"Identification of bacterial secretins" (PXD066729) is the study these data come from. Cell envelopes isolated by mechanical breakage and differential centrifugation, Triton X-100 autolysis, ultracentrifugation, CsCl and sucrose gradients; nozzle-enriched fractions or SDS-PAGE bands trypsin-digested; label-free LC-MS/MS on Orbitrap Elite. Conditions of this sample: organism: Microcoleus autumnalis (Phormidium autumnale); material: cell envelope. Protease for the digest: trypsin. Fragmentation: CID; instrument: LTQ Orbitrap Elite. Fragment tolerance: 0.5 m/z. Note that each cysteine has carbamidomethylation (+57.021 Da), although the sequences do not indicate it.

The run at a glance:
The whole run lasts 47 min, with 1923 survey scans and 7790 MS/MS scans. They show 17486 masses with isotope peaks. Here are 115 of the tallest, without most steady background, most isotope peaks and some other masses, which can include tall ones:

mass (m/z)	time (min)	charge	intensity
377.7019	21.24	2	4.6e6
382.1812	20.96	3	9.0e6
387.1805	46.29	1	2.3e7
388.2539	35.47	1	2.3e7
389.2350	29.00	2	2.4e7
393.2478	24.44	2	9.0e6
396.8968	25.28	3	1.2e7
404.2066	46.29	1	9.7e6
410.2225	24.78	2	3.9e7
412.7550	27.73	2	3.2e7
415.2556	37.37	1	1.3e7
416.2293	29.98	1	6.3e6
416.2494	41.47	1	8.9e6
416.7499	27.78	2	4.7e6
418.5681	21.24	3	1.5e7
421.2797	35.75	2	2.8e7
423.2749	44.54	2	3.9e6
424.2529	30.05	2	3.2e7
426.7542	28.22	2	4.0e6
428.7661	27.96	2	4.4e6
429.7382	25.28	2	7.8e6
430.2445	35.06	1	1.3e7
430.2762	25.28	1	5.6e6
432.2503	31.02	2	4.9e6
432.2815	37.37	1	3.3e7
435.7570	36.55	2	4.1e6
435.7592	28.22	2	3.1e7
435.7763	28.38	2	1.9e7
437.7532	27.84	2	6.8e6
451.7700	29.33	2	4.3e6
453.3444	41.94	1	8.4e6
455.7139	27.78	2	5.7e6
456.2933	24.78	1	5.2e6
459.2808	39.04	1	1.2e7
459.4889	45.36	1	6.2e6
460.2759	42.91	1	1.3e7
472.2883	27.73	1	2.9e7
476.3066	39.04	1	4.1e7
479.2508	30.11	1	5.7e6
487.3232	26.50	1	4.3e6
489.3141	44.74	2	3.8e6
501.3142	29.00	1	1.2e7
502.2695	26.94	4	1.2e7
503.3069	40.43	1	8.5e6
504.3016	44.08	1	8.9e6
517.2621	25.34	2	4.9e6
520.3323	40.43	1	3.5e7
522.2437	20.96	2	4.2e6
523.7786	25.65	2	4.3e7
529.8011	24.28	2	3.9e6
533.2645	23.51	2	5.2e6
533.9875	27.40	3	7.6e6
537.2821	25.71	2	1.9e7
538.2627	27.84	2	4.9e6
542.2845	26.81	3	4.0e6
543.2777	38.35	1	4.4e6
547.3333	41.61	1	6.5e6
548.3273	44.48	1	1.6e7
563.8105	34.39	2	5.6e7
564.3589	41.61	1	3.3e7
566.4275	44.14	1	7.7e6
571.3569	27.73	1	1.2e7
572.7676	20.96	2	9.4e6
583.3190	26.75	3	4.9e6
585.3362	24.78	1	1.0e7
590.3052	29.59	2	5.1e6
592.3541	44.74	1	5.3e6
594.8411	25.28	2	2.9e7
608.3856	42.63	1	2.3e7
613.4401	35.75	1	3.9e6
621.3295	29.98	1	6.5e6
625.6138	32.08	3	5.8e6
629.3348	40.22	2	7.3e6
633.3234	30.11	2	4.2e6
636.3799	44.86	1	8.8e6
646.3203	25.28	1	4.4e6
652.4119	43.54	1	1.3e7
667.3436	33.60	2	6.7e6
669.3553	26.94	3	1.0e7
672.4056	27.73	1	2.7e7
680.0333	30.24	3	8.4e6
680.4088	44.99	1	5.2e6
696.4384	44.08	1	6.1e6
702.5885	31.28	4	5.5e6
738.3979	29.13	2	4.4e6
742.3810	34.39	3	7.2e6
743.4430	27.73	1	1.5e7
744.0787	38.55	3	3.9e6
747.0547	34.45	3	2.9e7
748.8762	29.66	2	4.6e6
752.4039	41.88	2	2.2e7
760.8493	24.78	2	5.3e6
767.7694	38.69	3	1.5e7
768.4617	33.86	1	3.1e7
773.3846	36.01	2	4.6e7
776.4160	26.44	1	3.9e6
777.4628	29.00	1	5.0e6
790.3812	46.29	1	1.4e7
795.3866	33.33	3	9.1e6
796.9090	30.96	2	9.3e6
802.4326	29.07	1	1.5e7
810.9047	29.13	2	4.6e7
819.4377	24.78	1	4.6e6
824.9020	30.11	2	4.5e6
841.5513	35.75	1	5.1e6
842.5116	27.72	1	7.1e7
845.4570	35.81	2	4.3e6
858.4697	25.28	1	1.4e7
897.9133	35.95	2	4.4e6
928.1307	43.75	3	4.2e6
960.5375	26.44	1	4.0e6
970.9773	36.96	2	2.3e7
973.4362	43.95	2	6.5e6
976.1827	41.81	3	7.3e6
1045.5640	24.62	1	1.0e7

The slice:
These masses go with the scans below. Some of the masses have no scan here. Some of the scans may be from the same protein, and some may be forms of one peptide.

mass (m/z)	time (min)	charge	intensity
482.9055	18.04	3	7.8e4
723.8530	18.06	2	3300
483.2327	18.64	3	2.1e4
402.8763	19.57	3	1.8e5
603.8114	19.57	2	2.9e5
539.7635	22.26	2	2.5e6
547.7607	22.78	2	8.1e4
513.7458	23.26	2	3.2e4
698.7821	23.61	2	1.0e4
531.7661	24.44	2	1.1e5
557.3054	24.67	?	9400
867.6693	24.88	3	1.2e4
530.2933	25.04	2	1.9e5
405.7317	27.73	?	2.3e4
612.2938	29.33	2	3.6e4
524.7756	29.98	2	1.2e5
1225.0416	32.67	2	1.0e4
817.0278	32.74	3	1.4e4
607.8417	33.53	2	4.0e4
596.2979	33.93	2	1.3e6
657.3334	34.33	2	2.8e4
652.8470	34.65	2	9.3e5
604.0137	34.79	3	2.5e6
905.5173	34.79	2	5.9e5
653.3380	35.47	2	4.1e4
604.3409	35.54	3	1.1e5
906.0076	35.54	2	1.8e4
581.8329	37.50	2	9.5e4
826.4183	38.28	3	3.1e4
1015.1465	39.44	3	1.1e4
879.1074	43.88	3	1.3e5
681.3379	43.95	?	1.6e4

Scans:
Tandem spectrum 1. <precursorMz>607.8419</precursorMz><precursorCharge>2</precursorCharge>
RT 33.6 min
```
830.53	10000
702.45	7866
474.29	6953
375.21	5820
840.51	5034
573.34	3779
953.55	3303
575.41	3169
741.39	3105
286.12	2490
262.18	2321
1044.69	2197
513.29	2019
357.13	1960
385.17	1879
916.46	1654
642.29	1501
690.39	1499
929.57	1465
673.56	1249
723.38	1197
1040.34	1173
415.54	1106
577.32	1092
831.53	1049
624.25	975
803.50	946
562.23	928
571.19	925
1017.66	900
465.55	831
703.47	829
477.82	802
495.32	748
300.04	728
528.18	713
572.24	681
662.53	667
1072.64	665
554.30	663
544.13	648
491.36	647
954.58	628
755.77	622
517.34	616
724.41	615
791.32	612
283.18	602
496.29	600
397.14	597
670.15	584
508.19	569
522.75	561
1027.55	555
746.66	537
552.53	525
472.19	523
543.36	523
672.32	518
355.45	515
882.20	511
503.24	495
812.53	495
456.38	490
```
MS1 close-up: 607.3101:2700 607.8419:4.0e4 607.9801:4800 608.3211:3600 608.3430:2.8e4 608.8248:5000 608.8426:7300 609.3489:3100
Assignments:
mz,ion
262.18,y2 +SR
375.21,y3 +I
474.29,y4 +V
573.34,y5 +V
702.45,y6 +E
830.53,y7 +Q
929.57,y8 +V
465.55,y8 2+
1044.69,y9 +D
286.12,b3 +GLD
385.17,b4 +V
513.29,b5 +Q
642.29,b6 +E
741.39,b7 +V
840.51,b8 +V
953.55,b9 +I
1027.55,y9-NH3
495.32,b5-H2O
624.25,b6-H2O
723.38,b7-H2O
703.47,y6 isotope
831.53,y7 isotope
954.58,b9 isotope
Putative peptide: GLDVQEVVISR
Probability: 99%

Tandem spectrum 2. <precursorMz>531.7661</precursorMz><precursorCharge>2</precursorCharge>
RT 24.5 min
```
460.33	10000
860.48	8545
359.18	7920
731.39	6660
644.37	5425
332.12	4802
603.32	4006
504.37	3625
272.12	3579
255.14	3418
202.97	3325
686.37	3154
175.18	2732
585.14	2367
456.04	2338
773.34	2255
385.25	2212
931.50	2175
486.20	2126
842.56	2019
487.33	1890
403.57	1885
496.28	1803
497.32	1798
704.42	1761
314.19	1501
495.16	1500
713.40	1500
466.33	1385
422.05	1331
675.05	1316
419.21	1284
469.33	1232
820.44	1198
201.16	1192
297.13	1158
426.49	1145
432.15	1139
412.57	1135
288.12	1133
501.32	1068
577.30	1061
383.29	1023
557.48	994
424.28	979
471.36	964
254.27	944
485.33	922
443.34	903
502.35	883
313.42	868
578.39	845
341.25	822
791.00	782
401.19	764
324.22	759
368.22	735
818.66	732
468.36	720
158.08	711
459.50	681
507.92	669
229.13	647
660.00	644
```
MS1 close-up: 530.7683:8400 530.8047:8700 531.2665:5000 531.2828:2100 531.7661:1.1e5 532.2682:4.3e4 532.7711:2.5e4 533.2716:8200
Assignments:
mz,ion
272.12,y2 +PR
359.18,y3 +S
460.33,y4 +T
644.37,y6 +LA
731.39,y7 +S
860.48,y8 +E
931.50,y9 +A
466.33,y9 2+
202.97,b2 +MA
332.12,b3 +E
419.21,b4 +S
603.32,b6 +LA
704.42,b7 +T
158.08,y1-NH3
254.27,y2-H2O
255.14,y2-NH3
341.25,y3-H2O
713.40,y7-H2O
401.19,b4-H2O
686.37,b7-H2O
773.34,b8-H2O
175.18,y1 or a2
Putative peptide: MAESLATSPR
Probability: 99%

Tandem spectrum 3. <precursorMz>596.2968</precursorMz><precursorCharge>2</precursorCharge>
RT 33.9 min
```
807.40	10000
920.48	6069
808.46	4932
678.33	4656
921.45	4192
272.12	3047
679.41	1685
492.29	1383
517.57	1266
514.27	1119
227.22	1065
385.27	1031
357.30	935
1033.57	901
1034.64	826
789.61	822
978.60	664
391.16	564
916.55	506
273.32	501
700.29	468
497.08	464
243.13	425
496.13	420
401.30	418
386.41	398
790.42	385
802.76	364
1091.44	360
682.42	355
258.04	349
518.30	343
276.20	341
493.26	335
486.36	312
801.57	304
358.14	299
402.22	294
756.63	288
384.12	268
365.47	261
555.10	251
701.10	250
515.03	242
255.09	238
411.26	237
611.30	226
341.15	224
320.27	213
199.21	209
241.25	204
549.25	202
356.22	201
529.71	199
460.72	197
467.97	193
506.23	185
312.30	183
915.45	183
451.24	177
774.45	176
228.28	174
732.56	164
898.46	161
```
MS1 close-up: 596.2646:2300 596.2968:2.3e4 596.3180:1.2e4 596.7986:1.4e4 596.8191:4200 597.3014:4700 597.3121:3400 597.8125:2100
Assignments:
mz,ion
276.20,y2 +EK
391.16,y3 +D
492.29,y4 +T
678.33,y5 +W
807.40,y6 +E
920.48,y7 +I
1033.57,y8 +L
517.57,y8 2+
272.12,b3 +TGL
385.27,b4 +I
514.27,b5 +E
700.29,b6 +W
801.57,b7 +T
916.55,b8 +D
682.42,b6-H2O
898.46,b8-H2O
357.30,a4
486.36,a5
493.26,y4 isotope
679.41,y5 isotope
701.10,b6 isotope
808.46,y6 isotope
921.45,y7 isotope
Putative peptide: TGLIEWTDEK
Probability: 99%

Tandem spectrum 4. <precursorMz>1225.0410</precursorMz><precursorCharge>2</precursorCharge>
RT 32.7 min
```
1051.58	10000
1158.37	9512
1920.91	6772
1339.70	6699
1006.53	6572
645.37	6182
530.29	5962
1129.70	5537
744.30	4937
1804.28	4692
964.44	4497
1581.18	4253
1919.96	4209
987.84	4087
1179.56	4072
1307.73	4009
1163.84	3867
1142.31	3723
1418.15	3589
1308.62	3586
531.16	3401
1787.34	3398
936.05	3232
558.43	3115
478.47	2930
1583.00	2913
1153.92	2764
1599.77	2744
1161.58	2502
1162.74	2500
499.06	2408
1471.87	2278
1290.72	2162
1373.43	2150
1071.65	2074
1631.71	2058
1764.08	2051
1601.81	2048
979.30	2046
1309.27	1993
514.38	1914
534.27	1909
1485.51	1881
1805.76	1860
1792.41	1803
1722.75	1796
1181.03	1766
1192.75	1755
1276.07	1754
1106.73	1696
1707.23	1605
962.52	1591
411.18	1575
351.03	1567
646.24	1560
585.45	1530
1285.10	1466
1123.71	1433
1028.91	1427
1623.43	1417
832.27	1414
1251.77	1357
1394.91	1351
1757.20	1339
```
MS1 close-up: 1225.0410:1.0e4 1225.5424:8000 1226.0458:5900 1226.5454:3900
Assignments:
mz,ion
530.29,y5
645.37,y6 +D
744.30,y7 +V
964.44,y9 +GY
1051.58,y10 +S
1179.56,y11 +Q
1307.73,y12 +Q
1599.77,y14 +EY
558.43,b5
979.30,b8 +EYE
1142.31,b9 +Y
1485.51,b12 +QQS
1919.96,b16
1161.58,y11-H2O
1290.72,y12-NH3
411.18,b4-H2O
832.27,b7-H2O
962.52,b8-NH3
646.24,y6 isotope
1308.62,y12 isotope
Putative peptide: Q[+0.9840]DIAEEYEYQQSGYVDPNTAK
Probability: 90%

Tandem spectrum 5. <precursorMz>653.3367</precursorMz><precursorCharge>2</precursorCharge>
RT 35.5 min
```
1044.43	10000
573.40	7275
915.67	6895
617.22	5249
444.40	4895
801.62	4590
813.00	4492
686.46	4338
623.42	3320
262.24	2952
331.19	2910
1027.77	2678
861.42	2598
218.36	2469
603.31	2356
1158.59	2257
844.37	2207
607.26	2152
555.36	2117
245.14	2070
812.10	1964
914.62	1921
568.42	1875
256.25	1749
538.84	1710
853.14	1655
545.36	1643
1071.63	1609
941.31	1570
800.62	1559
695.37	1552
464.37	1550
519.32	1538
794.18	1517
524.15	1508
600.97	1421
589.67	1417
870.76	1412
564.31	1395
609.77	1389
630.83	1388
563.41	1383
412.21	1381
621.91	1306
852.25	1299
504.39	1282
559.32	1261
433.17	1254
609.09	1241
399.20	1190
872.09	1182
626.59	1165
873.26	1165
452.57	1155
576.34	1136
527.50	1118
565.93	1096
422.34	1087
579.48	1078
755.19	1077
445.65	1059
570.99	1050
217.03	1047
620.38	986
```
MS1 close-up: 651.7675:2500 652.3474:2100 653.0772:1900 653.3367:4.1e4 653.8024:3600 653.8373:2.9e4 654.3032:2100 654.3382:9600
Assignments:
mz,ion
218.36,y2 +AK
331.19,y3 +I
444.40,y4 +L
573.40,y5 +Q[+0.9840]
686.46,y6 +L
801.62,y7 +D
915.67,y8 +N
1044.43,y9 +E
1158.59,y10 +N
262.24,b2 +FN
620.38,b5 +END
245.14,b2-NH3
603.31,b5-NH3
844.37,b7-H2O
1071.63,b9-NH3
Putative peptide: FNENDLQ[+0.9840]LIAK
Probability: 95%

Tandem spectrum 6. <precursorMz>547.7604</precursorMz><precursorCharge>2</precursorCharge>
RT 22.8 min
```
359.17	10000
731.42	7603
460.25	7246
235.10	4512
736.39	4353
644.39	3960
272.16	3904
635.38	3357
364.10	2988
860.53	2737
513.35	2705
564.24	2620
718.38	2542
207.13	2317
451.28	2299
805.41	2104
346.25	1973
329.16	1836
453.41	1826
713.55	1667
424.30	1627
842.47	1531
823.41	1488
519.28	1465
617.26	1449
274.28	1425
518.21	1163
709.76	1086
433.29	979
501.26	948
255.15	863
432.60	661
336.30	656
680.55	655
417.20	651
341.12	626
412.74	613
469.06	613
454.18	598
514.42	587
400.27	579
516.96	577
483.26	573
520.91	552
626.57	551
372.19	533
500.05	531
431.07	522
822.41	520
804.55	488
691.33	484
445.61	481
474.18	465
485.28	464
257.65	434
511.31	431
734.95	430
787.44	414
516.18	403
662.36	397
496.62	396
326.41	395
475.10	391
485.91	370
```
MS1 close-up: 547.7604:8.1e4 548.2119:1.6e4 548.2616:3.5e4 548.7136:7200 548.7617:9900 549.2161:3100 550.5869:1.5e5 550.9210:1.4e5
Against scan 2, the neutral mass is about 31.99 Da heavier. Recurring here: that scan's y2, y3, y4, y6, y7 and y8. Shifted by that mass: scan 2's b2 to 235.10, b3 to 364.10, b4 to 451.28, b6 to 635.38, b7 to 736.39.
Assignments:
mz,ion
272.16,y2 +PR
359.17,y3 +S
460.25,y4 +T
644.39,y6 +LA
731.42,y7 +S
860.53,y8 +E
235.10,b2 +M[+31.9898]A
364.10,b3 +E
451.28,b4 +S
564.24,b5 +L
635.38,b6 +A
736.39,b7 +T
823.41,b8 +S
255.15,y2-NH3
341.12,y3-H2O
513.35,y5-H2O
842.47,y8-H2O
346.25,b3-H2O
433.29,b4-H2O
617.26,b6-H2O
718.38,b7-H2O
805.41,b8-H2O
207.13,a2
514.42,y5-H2O isotope
Putative peptide: M[+31.9898]AESLATSPR
Probability: 85%

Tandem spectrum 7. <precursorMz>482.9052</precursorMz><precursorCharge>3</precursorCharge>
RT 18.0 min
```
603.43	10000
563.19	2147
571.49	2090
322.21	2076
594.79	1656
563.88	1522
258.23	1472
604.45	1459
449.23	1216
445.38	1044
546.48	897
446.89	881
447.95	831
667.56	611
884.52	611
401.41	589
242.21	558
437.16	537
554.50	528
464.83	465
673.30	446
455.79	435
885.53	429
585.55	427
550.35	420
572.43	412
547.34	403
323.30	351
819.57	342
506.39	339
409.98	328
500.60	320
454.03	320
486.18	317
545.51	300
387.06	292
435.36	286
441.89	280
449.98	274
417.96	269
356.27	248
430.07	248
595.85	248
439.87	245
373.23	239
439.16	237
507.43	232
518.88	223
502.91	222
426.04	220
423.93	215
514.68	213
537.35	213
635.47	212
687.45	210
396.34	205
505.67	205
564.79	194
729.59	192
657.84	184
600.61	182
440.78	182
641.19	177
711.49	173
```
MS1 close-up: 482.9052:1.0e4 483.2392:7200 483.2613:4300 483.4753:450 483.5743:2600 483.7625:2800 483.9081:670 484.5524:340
Assignments:
mz,ion
322.21,y2 +M[+15.9949]R
437.16,y3 +D
550.35,y4 +I
687.45,y5 +H
502.91,y8 2+ +TSE
546.48,y9 2+ +S
603.43,y10 2+ +N
445.38,y11 3+ +K
242.21,b2 +LK
356.27,b3 +N
449.23,b8 2+
563.19,b10 2+ +ID
Putative peptide: LKNSTSEHIDM[+15.9949]R
Probability: 99%

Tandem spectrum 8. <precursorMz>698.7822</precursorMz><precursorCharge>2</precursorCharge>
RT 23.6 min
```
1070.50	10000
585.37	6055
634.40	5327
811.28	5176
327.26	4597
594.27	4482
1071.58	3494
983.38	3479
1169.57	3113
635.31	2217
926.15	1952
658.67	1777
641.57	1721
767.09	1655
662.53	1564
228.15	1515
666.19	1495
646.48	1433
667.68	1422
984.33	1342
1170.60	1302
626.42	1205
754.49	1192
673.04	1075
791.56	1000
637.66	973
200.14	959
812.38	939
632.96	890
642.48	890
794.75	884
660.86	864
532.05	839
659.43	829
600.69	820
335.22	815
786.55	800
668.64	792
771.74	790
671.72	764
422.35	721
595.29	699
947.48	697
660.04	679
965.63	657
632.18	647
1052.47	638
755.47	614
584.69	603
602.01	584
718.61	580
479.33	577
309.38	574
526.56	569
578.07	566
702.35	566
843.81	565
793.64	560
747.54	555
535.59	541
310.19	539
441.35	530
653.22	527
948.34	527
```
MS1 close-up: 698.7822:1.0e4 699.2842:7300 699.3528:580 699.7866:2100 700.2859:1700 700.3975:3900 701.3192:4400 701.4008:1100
Assignments:
mz,ion
335.22,y2 +CR
422.35,y3 +S
479.33,y4 +G
594.27,y5 +N[+0.9840]
754.49,y6 +C
811.28,y7 +G
926.15,y8 +D
983.38,y9 +G
1070.50,y10 +S
1169.57,y11 +V
585.37,y11 2+
228.15,b2 +NL
327.26,b3 +V
1052.47,y10-H2O
632.96,y12-H2O 2+
309.38,b3-H2O
626.42,b7-NH3
200.14,a2
947.48,a10
595.29,y5 isotope
755.47,y6 isotope
812.38,y7 isotope
984.33,y9 isotope
1071.58,y10 isotope
1170.60,y11 isotope
Putative peptide: NLVSGDGCN[+0.9840]GSCR
Probability: 98%

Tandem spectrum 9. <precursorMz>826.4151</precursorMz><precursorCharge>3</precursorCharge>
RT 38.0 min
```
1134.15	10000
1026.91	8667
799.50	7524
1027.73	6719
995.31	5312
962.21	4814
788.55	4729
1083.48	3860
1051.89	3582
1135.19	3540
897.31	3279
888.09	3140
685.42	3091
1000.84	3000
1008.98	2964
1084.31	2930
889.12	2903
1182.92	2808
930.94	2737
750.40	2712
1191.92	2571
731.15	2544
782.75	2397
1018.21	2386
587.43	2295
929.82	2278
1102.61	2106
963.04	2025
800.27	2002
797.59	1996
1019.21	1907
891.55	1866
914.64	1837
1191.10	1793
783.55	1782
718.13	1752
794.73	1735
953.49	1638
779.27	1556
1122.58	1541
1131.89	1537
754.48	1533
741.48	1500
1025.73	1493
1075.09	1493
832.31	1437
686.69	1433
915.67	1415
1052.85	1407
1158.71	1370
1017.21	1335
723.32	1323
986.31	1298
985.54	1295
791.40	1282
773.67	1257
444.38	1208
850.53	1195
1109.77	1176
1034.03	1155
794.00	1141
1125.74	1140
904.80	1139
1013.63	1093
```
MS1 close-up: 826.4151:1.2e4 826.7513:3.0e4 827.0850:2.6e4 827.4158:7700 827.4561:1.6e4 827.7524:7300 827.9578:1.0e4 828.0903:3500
Assignments:
mz,ion
444.38,y4
685.42,y6 +LQ
914.64,y8 +ND
731.15,y12 2+
788.55,y13 2+ +D
832.31,y14 2+ +S
962.21,y16 2+ +M[+15.9949]L
1026.91,y17 2+ +E
1083.48,y18 2+ +I
587.43,b10 2+
718.13,b12 2+ +FN
897.31,b15 2+ +END
888.09,b15-H2O 2+ or y15 2+
Putative peptide: PNTIEM[+15.9949]LSDRFNENDLQLIAK
Probability: 99%

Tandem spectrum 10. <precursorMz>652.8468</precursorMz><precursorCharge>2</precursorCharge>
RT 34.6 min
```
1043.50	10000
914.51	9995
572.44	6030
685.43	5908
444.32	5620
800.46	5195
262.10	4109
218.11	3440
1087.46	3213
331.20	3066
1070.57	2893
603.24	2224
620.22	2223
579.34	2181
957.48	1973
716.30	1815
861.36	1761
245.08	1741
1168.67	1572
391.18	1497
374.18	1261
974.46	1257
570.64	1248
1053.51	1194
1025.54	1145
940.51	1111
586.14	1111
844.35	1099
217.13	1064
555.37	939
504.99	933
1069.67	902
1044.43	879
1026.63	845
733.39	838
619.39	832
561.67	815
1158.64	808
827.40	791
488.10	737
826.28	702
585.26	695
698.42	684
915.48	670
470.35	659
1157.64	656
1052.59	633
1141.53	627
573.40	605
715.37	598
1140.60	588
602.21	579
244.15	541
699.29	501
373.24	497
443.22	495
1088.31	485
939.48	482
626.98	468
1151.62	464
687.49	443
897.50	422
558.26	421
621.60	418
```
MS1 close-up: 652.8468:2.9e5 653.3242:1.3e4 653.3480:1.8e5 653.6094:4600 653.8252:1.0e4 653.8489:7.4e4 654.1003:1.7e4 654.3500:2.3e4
Relative to scan 5, the neutral mass is about 0.98 Da lighter. Shared peaks include that scan's b2, b5, y2, y3 and y4.
Assignments:
mz,ion
218.11,y2 +AK
331.20,y3 +I
444.32,y4 +L
572.44,y5 +Q
685.43,y6 +L
800.46,y7 +D
914.51,y8 +N
1043.50,y9 +E
1157.64,y10 +N
579.34,y10 2+
262.10,b2 +FN
391.18,b3 +E
620.22,b5 +ND
733.39,b6 +L
861.36,b7 +Q
974.46,b8 +L
1087.46,b9 +I
1158.64,b10 +A
555.37,y5-NH3
897.50,y8-NH3
1025.54,y9-H2O
244.15,b2-H2O
245.08,b2-NH3
373.24,b3-H2O
374.18,b3-NH3
488.10,b4-NH3
602.21,b5-H2O
603.24,b5-NH3
715.37,b6-H2O
716.30,b6-NH3
844.35,b7-NH3
957.48,b8-NH3
1070.57,b9-NH3
1141.53,b10-NH3
573.40,y5 isotope
915.48,y8 isotope
1026.63,y9-H2O isotope
1044.43,y9 isotope
1088.31,b9 isotope
Putative peptide: FNENDLQLIAK
Probability: 99%

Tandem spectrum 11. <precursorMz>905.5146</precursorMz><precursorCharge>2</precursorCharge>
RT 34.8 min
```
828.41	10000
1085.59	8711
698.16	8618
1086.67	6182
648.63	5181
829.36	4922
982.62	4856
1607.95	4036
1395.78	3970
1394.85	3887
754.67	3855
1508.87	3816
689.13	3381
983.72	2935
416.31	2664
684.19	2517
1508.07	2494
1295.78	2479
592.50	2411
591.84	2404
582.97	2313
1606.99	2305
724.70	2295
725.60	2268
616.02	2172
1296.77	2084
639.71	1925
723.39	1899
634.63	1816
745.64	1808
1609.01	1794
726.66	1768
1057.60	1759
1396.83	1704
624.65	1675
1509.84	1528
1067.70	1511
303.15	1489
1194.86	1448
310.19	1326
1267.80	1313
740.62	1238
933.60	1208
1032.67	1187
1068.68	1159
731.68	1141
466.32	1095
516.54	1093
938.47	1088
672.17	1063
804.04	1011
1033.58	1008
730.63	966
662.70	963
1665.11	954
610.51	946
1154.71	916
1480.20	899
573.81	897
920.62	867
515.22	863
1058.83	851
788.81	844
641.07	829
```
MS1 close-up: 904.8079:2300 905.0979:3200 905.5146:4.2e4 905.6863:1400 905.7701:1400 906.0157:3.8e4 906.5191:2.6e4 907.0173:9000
Assignments:
mz,ion
303.15,y3 +VGK
416.31,y4 +L
725.60,y7 +PIV
982.62,y10 +GSL
1194.86,y12 +PD
724.70,y14 2+ +PR
788.81,y15 2+ +Q
828.41,b7
1085.59,b10 +GSL
591.84,b11 2+ +P
1295.78,b12 +I
648.63,b12 2+
1394.85,b13 +V
698.16,b13 2+
754.67,b14 2+ +L
1606.99,b15 +V
804.04,b15 2+
610.51,y6-H2O
1057.60,a10
1154.71,a11
829.36,b7 isotope
983.72,y10 isotope
1086.67,b10 isotope
1296.77,b12 isotope
1395.78,b13 isotope
Putative peptide: FSQPRPDGSLPIVLVGK
Probability: 99%

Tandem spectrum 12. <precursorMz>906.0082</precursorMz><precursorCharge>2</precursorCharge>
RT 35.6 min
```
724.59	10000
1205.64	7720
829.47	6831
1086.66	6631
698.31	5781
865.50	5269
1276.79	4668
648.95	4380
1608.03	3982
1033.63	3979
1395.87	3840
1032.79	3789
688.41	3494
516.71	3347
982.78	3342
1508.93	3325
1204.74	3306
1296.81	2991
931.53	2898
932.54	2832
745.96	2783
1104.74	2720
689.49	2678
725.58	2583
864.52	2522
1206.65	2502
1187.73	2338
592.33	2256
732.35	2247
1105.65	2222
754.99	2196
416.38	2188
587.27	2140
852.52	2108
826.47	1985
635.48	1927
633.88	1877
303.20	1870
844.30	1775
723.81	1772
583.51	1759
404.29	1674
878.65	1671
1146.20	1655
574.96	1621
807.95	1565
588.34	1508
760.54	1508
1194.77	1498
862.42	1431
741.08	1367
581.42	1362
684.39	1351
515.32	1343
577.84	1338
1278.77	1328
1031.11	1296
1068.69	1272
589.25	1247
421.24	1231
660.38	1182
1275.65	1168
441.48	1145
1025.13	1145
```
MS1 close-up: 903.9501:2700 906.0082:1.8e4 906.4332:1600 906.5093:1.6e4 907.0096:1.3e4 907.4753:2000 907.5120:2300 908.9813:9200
Compared with scan 11, the neutral mass is about 0.99 Da heavier. Shared peaks include scan 11's b12 2+, b14 2+, y3, y4, y7, y10, y12 and y14 2+.
Assignments:
mz,ion
303.20,y3 +VGK
416.38,y4 +L
725.58,y7 +PIV
982.78,y10 +GSL
1194.77,y12 +PD
724.59,y14 2+ +PR
829.47,b7
1086.66,b10 +GSL
1296.81,b12 +PI
648.95,b12 2+
1395.87,b13 +V
1508.93,b14 +L
754.99,b14 2+
1608.03,b15 +V
1068.69,b10-H2O
1278.77,b12-H2O
Putative peptide: FSQ[+0.9840]PRPDGSLPIVLVGK
Probability: 95%

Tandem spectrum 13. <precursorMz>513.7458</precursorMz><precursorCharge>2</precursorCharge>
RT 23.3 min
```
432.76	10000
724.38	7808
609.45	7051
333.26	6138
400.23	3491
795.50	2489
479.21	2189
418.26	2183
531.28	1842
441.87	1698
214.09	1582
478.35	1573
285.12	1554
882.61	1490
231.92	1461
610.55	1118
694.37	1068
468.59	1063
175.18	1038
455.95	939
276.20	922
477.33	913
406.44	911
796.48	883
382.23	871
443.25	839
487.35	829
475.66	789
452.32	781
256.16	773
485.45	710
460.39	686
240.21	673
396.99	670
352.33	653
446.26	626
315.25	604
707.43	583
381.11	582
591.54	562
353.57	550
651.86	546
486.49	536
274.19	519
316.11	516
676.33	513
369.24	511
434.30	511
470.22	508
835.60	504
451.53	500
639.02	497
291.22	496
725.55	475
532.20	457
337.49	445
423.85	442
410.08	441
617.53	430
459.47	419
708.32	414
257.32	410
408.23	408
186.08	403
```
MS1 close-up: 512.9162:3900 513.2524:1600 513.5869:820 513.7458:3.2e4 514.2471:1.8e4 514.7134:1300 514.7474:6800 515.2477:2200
Assignments:
mz,ion
175.18,y1 +R
276.20,y2 +T
333.26,y3 +G
609.45,y5 +IY
724.38,y6 +D
795.50,y7 +A
882.61,y8 +S
441.87,y8 2+
418.26,b5
531.28,b6 +I
694.37,b7 +Y
315.25,y3-H2O
478.35,y4-H2O
479.21,y4-NH3
707.43,y6-NH3
432.76,y8-H2O 2+
214.09,b3-H2O
285.12,b4-H2O
400.23,b5-H2O
676.33,b7-H2O
532.20,b6 isotope
610.55,y5 isotope
725.55,y6 isotope
796.48,y7 isotope
Putative peptide: SGSADIYGTR
Probability: 99%

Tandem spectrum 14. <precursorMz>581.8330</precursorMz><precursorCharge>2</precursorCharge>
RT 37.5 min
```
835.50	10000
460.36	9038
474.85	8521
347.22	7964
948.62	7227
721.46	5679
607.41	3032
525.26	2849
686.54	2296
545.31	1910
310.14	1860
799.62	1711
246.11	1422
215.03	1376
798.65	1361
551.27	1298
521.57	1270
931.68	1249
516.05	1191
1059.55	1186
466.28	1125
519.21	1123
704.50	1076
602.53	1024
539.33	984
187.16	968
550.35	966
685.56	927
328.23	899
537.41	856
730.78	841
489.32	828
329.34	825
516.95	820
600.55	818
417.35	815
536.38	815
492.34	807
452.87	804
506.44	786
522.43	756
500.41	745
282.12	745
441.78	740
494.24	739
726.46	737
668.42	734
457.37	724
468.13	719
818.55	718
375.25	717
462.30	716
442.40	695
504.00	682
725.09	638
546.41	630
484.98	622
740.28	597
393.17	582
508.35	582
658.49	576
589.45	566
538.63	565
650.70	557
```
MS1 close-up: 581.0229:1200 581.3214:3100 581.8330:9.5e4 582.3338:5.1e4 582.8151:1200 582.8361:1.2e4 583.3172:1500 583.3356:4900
Assignments:
mz,ion
246.11,y2 +AR
347.22,y3 +T
460.36,y4 +L
607.41,y5 +F
721.46,y6 +N
835.50,y7 +N
948.62,y8 +L
474.85,y8 2+
525.26,y9 2+ +T
328.23,b3 +LTL
589.45,y5-H2O
818.55,y7-NH3
539.33,b5-NH3
187.16,a2
Putative peptide: LTLNNFLTAR
Probability: 99%

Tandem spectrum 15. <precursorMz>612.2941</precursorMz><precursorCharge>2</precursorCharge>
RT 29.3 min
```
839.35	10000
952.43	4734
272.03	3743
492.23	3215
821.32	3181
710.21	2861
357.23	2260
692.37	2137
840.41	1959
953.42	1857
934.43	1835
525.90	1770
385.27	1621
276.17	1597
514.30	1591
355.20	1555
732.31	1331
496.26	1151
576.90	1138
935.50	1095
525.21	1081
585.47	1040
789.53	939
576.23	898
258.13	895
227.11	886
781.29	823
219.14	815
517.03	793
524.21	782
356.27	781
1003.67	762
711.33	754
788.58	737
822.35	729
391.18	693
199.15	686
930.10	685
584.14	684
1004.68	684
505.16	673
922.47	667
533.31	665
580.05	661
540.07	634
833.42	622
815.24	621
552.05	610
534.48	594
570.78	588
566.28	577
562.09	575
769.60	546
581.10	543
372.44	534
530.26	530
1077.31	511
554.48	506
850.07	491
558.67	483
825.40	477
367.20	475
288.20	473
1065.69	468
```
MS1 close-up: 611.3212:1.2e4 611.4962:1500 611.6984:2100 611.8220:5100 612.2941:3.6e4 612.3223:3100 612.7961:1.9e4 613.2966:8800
Compared with scan 3, this peptide measures about 31.99 Da heavier. Shared peaks include that scan's b3, b4, b5, y2, y3 and y4. Shifted by that mass: scan 3's b6 to 732.31, b7 to 833.42, y5 to 710.21, y6 to 839.35, y7 to 952.43.
Assignments:
mz,ion
276.17,y2 +EK
391.18,y3 +D
492.23,y4 +T
710.21,y5 +W[+31.9898]
839.35,y6 +E
952.43,y7 +I
533.31,y8 2+ +L
272.03,b3 +TGL
385.27,b4 +I
514.30,b5 +E
732.31,b6 +W[+31.9898]
833.42,b7 +T
258.13,y2-H2O
692.37,y5-H2O
821.32,y6-H2O
934.43,y7-H2O
367.20,b4-H2O
496.26,b5-H2O
357.23,a4
711.33,y5 isotope
840.41,y6 isotope
935.50,y7-H2O isotope
953.42,y7 isotope
Putative peptide: TGLIEW[+31.9898]TDEK
Probability: 90%

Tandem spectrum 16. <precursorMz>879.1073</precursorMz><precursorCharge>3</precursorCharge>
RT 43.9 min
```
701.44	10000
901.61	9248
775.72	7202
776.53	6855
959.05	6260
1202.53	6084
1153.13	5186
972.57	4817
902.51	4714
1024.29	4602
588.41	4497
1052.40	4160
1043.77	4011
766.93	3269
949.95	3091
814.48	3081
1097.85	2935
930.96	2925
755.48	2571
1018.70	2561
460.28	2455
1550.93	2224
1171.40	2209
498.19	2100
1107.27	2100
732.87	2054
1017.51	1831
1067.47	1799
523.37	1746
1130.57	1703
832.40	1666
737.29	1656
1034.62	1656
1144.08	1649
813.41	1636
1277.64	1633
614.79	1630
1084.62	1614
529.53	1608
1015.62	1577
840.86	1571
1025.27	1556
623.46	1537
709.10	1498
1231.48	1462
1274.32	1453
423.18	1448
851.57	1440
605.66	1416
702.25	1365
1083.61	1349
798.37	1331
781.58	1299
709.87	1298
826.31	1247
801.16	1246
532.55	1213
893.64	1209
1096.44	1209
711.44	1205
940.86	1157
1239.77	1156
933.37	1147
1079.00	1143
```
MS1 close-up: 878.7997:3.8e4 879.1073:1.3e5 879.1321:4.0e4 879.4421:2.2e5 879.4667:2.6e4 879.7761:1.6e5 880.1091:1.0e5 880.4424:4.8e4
Assignments:
mz,ion
460.28,y4
588.41,y5 +Q
701.44,y6 +I
814.48,y7 +I
901.61,y8 +S
972.57,y9 +A
1084.62,y20 2+
755.48,b8
1017.51,b10 +DF
1130.57,b11 +L
1277.64,b12 +M[+15.9949]
775.72,b15 2+ +TGD
832.40,b16 2+ +L
1024.29,b20 2+
1153.13,b22 2+ +QE
1202.53,b23 2+ +V
1231.48,b24 2+ +G
1239.77,y12-H2O
801.16,y15-H2O 2+
766.93,b15-H2O 2+
959.05,b19-H2O 2+
1015.62,b20-H2O 2+
1144.08,b22-H2O 2+
702.25,y6 isotope
902.51,y8 isotope
Putative peptide: GPGQQTSVDFLM[+15.9949]TGDLASIIQEVGR
Probability: 99%

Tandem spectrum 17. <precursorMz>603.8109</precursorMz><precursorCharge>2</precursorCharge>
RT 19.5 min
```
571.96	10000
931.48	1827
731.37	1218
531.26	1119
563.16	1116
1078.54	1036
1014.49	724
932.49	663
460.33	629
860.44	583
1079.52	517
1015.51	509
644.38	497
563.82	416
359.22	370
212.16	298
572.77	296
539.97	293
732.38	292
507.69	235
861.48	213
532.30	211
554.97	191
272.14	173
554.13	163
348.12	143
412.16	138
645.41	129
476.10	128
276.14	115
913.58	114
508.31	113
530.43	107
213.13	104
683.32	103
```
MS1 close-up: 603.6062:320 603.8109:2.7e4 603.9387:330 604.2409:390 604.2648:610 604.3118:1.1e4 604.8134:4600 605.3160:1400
Compared with scan 2, this peptide measures about 144.09 Da heavier. Shared peaks include that scan's y2, y3, y4, y6, y7, y8 and y9. Shifted by that mass: that scan's b4 to 563.16 (b5 here).
Assignments:
mz,ion
272.14,y2 +PR
359.22,y3 +S
460.33,y4 +T
531.26,y5 +A
644.38,y6 +L
731.37,y7 +S
860.44,y8 +E
931.48,y9 +A
1078.54,y10 +M[+15.9949]
539.97,y10 2+
276.14,b2 +KM[+15.9949]
563.16,b5 +AES
1014.49,b10-H2O
532.30,y5 isotope
645.41,y6 isotope
732.38,y7 isotope
861.48,y8 isotope
932.49,y9 isotope
1079.52,y10 isotope
Putative peptide: KM[+15.9949]AESLATSPR
Probability: 99%

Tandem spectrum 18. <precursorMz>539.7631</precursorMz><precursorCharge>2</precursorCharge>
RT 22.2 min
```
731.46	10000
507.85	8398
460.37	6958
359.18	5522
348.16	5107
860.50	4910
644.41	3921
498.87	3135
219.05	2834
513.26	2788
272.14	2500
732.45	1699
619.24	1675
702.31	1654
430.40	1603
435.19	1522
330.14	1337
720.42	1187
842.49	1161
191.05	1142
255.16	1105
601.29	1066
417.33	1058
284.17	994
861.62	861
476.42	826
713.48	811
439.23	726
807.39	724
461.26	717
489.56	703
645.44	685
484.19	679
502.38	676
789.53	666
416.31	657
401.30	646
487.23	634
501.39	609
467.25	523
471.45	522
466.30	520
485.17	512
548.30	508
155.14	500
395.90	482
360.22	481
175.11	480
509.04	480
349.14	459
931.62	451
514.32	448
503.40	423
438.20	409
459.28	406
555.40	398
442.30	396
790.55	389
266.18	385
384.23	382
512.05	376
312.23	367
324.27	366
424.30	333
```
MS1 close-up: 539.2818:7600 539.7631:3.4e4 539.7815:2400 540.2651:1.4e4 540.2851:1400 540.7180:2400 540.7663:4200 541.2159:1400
Against scan 2, the neutral mass is about 15.99 Da heavier. Shared peaks include scan 2's y2, y3, y4, y6, y7, y8, y9 and y9 2+. Moved by the same mass: scan 2's b2 to 219.05, b3 to 348.16, b4 to 435.19, b6 to 619.24, b7 to 720.42.
Assignments:
mz,ion
175.11,y1 +R
272.14,y2 +P
359.18,y3 +S
460.37,y4 +T
644.41,y6 +LA
731.46,y7 +S
860.50,y8 +E
931.62,y9 +A
466.30,y9 2+
219.05,b2 +M[+15.9949]A
348.16,b3 +E
435.19,b4 +S
548.30,b5 +L
619.24,b6 +A
720.42,b7 +T
807.39,b8 +S
255.16,y2-NH3
442.30,y4-H2O
513.26,y5-H2O
713.48,y7-H2O
842.49,y8-H2O
330.14,b3-H2O
417.33,b4-H2O
601.29,b6-H2O
702.31,b7-H2O
191.05,a2
360.22,y3 isotope
461.26,y4 isotope
645.44,y6 isotope
732.45,y7 isotope
861.62,y8 isotope
Putative peptide: M[+15.9949]AESLATSPR
Probability: 99%

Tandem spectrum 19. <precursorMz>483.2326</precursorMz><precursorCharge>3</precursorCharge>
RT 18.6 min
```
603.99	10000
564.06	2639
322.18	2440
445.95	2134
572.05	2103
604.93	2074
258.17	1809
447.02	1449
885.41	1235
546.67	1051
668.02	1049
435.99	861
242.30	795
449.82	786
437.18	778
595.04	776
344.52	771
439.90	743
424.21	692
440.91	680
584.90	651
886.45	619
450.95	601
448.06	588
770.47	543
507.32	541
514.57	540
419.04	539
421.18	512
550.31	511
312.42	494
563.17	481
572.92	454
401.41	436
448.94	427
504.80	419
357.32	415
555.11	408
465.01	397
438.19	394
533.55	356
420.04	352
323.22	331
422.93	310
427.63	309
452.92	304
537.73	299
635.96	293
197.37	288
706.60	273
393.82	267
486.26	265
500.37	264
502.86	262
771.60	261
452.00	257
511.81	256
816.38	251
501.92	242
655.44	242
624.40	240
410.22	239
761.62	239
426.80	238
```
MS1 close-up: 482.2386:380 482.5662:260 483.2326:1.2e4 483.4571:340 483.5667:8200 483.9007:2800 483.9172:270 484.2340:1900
Compared with scan 7, this peptide measures about 0.98 Da heavier. Shared peaks include scan 7's b2, y2, y4 and y9 2+.
Assignments:
mz,ion
322.18,y2 +M[+15.9949]R
550.31,y4 +ID
816.38,y6 +EH
546.67,y9 2+ +STS
603.99,y10 2+ +N[+0.9840]
668.02,y11 2+ +K
445.95,y11 3+
242.30,b2 +LK
357.32,b3 +N[+0.9840]
564.06,b10 2+
885.41,y7-H2O
886.45,y7-H2O isotope
Putative peptide: LKN[+0.9840]STSEHIDM[+15.9949]R
Probability: 95%

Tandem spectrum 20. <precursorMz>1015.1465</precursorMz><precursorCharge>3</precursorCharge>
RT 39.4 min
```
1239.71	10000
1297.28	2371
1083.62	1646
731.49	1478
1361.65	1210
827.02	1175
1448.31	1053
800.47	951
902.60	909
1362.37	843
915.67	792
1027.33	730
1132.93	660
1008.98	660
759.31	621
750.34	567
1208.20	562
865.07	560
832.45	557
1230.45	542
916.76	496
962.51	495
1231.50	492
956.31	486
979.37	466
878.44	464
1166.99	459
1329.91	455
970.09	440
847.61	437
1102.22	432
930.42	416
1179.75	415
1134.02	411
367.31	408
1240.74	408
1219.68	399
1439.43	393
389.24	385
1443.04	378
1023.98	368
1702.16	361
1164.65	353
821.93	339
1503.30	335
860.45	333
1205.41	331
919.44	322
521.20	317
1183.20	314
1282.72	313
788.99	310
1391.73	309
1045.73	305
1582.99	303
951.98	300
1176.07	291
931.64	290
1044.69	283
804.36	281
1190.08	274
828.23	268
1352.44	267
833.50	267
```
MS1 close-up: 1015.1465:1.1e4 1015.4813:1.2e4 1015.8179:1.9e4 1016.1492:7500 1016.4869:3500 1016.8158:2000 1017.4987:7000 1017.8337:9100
Compared with scan 9, this peptide measures about 566.19 Da heavier. Shared peaks include scan 9's y12 2+, y14 2+ and y18 2+.
Assignments:
mz,ion
800.47,y7
915.67,y8 +N[+0.9840]
1044.69,y9 +E
731.49,y12 2+ +RFN
832.45,y14 2+ +SD
1083.62,y18 2+
1239.71,y21 2+ +PNT
827.02,y21 3+
1297.28,y22 2+ +D
1361.65,y23 2+ +E
878.44,b8
759.31,b7-H2O
916.76,y8 isotope
Putative peptide: GTYEDPNTIEM[+15.9949]LSDRFNEN[+0.9840]DLQLIAK
Probability: 85%
Lower-ranked matches: GTYEDPNTIEM[+15.9949]LSDRFNENDLQ[+0.9840]LIAK 10%
These differ only in where the modification sits.

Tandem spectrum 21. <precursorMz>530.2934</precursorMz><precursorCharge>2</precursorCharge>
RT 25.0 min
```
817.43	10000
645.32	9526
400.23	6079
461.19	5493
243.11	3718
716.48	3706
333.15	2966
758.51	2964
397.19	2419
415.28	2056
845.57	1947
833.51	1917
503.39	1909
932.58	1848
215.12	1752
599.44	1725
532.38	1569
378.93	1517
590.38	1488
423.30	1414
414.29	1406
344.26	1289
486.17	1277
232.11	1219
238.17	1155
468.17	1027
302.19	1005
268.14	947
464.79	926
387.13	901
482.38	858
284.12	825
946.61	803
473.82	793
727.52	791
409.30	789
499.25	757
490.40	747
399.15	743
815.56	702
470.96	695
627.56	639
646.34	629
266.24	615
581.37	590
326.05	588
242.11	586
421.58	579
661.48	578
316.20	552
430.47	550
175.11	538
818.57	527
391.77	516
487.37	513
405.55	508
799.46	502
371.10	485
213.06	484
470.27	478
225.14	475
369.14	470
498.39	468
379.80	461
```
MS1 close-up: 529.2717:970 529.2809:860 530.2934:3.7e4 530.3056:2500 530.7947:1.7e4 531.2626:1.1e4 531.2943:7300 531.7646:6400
Assignments:
mz,ion
175.11,y1 +R
232.11,y2 +G
333.15,y3 +T
461.19,y4 +Q
532.38,y5 +A
645.32,y6 +L
716.48,y7 +A
817.43,y8 +T
409.30,y8 2+
946.61,y9 +Q[+0.9840]
473.82,y9 2+
243.11,b2 +IQ[+0.9840]
344.26,b3 +T
415.28,b4 +A
599.44,b6 +LA
727.52,b7 +Q
799.46,y8-H2O
400.23,y8-H2O 2+
225.14,b2-H2O
397.19,b4-H2O
581.37,b6-H2O
387.13,a4
215.12,a2 or y2-NH3
646.34,y6 isotope
818.57,y8 isotope
Putative peptide: IQ[+0.9840]TALAQTGR
Probability: 99%

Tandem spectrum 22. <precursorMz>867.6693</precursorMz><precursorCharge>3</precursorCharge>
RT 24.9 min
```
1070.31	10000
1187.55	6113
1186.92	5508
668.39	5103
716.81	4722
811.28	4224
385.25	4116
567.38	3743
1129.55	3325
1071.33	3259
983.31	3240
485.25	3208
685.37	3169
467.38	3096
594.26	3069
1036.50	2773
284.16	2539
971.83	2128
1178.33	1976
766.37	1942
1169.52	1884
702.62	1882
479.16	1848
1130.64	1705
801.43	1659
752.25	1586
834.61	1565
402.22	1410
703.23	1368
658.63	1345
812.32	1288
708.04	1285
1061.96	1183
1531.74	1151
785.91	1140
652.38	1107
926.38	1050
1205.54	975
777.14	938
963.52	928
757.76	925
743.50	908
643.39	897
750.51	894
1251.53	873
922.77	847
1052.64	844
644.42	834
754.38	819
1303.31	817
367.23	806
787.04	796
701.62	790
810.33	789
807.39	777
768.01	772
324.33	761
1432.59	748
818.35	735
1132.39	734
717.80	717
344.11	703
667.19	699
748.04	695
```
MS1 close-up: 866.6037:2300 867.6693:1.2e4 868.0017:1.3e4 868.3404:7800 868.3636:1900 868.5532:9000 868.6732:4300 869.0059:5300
Relative to scan 8, this peptide measures about 1204.44 Da heavier. The peaks in common include scan 8's y4, y5, y6, y7, y8, y9, y10 and y11. Moved by the same mass: that scan's b2 to 1432.59 (b12 here), b3 to 1531.74 (b13 here).
Assignments:
mz,ion
479.16,y4
594.26,y5 +N[+0.9840]
754.38,y6 +C
811.28,y7 +G
926.38,y8 +D
983.31,y9 +G
1070.31,y10 +S
1169.52,y11 +V
777.14,y14 2+ +RNL
971.83,y17 2+ +CDD
1036.50,y18 2+ +E
1129.55,y20 2+ +GE
1186.92,y21 2+ +D
1251.53,y22 2+ +E
344.11,b3 +VED
1432.59,b12
716.81,b12 2+
1531.74,b13 +V
766.37,b13 2+
810.33,b14 2+ +S
1061.96,b19 2+
768.01,y14-H2O 2+
757.76,b13-NH3 2+ or b13-H2O 2+
834.61,y15 2+ or y22 3+
812.32,y7 isotope
1071.33,y10 isotope
Putative peptide: VEDGEECDDRNLVSGDGCN[+0.9840]GSCR
Probability: 99%

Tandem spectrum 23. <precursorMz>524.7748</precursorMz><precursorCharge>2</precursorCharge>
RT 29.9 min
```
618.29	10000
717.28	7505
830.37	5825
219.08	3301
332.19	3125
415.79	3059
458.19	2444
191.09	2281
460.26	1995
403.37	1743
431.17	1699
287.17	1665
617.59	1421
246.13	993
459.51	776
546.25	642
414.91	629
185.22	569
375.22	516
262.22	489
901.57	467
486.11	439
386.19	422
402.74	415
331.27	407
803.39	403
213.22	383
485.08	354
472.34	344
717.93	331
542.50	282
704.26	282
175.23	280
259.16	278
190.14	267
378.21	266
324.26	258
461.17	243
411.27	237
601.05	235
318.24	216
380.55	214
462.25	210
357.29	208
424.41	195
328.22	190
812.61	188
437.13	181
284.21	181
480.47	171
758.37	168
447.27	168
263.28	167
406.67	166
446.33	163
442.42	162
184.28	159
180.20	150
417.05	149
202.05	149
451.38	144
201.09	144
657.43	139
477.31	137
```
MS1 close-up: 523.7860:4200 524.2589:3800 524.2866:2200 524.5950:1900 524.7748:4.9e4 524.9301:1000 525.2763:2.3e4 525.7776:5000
Assignments:
mz,ion
175.23,y1 +R
246.13,y2 +A
375.22,y3 +Q[+0.9840]
618.29,y5 +DQ
717.28,y6 +V
830.37,y7 +L
415.79,y7 2+
901.57,y8 +A
219.08,b2 +FA
332.19,b3 +L
431.17,b4 +V
546.25,b5 +D
803.39,b7 +QQ[+0.9840]
486.11,y4-NH3
191.09,a2
Putative peptide: FALVDQQ[+0.9840]AR
Probability: 95%

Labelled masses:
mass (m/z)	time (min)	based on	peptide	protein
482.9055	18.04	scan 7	LKNSTSEHIDM[+15.9949]R	Penicillin-binding protein activator LpoB (Q1D0K1)
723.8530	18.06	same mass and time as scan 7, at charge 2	LKNSTSEHIDM[+15.9949]R	Penicillin-binding protein activator LpoB (Q1D0K1)
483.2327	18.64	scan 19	LKN[+0.9840]STSEHIDM[+15.9949]R	Penicillin-binding protein activator LpoB (Q1D0K1)
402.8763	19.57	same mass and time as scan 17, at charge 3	KM[+15.9949]AESLATSPR	Penicillin-binding protein activator LpoB (Q1D0K1)
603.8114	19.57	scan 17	KM[+15.9949]AESLATSPR	Penicillin-binding protein activator LpoB (Q1D0K1)
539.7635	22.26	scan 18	M[+15.9949]AESLATSPR	Penicillin-binding protein activator LpoB (Q1D0K1)
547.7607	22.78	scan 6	M[+31.9898]AESLATSPR	Penicillin-binding protein activator LpoB (Q1D0K1)
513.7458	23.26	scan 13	SGSADIYGTR	Uncharacterized protein (Q1D1D5)
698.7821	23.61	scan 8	NLVSGDGCN[+0.9840]GSCR	Lipoprotein (Q1DA12)
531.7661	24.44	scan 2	MAESLATSPR	Penicillin-binding protein activator LpoB (Q1D0K1)
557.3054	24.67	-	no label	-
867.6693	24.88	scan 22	VEDGEECDDRNLVSGDGCN[+0.9840]GSCR	Lipoprotein (Q1DA12)
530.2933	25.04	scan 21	IQ[+0.9840]TALAQTGR	Penicillin-binding protein activator LpoB (Q1D0K1)
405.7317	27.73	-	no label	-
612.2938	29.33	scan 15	TGLIEW[+31.9898]TDEK	Penicillin-binding protein activator LpoB (Q1D0K1)
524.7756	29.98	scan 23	FALVDQQ[+0.9840]AR	Penicillin-binding protein activator LpoB (Q1D0K1)
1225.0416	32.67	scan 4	Q[+0.9840]DIAEEYEYQQSGYVDPNTAK	Penicillin-binding protein activator LpoB (Q1D0K1)
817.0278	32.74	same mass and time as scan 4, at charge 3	Q[+0.9840]DIAEEYEYQQSGYVDPNTAK	Penicillin-binding protein activator LpoB (Q1D0K1)
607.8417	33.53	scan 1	GLDVQEVVISR	Uncharacterized protein (Q1D1D5)
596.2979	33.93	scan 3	TGLIEWTDEK	Penicillin-binding protein activator LpoB (Q1D0K1)
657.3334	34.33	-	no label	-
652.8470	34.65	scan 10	FNENDLQLIAK	Penicillin-binding protein activator LpoB (Q1D0K1)
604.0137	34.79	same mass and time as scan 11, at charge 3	FSQPRPDGSLPIVLVGK	Penicillin-binding protein activator LpoB (Q1D0K1)
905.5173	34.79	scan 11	FSQPRPDGSLPIVLVGK	Penicillin-binding protein activator LpoB (Q1D0K1)
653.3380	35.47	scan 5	FNENDLQ[+0.9840]LIAK	Penicillin-binding protein activator LpoB (Q1D0K1)
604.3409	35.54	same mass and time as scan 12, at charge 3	FSQ[+0.9840]PRPDGSLPIVLVGK	Penicillin-binding protein activator LpoB (Q1D0K1)
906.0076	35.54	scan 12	FSQ[+0.9840]PRPDGSLPIVLVGK	Penicillin-binding protein activator LpoB (Q1D0K1)
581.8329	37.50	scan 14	LTLNNFLTAR	Lipoprotein (Q1DA12)
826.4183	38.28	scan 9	PNTIEM[+15.9949]LSDRFNENDLQLIAK	Penicillin-binding protein activator LpoB (Q1D0K1)
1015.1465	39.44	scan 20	GTYEDPNTIEM[+15.9949]LSDRFNEN[+0.9840]DLQLIAK (site uncertain)	Penicillin-binding protein activator LpoB (Q1D0K1)
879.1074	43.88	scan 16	GPGQQTSVDFLM[+15.9949]TGDLASIIQEVGR	Penicillin-binding protein activator LpoB (Q1D0K1)
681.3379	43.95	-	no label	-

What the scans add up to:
- Scans 1 and 13: 2 peptides of Uncharacterized protein (MXAN_5391, Q1D1D5, Myxococcus xanthus). These scans cover residues 202-212 and 292-301 of its 437 residues.
- Scans 2, 3, 4, 5, 6, 7, 9, 10, 11, 12, 15, 16, 17, 18, 19, 20, 21 and 23: 12 peptides of Penicillin-binding protein activator LpoB (MXAN_5684, Q1D0K1, Myxococcus xanthus). These scans cover residues 28-93, 99-163 and 180-189 of its 202 residues.
- Scans 8, 14 and 22: 3 peptides of Lipoprotein (MXAN_2290, Q1DA12, Myxococcus xanthus). These scans cover residues 107-129 and 499-508 of its 583 residues.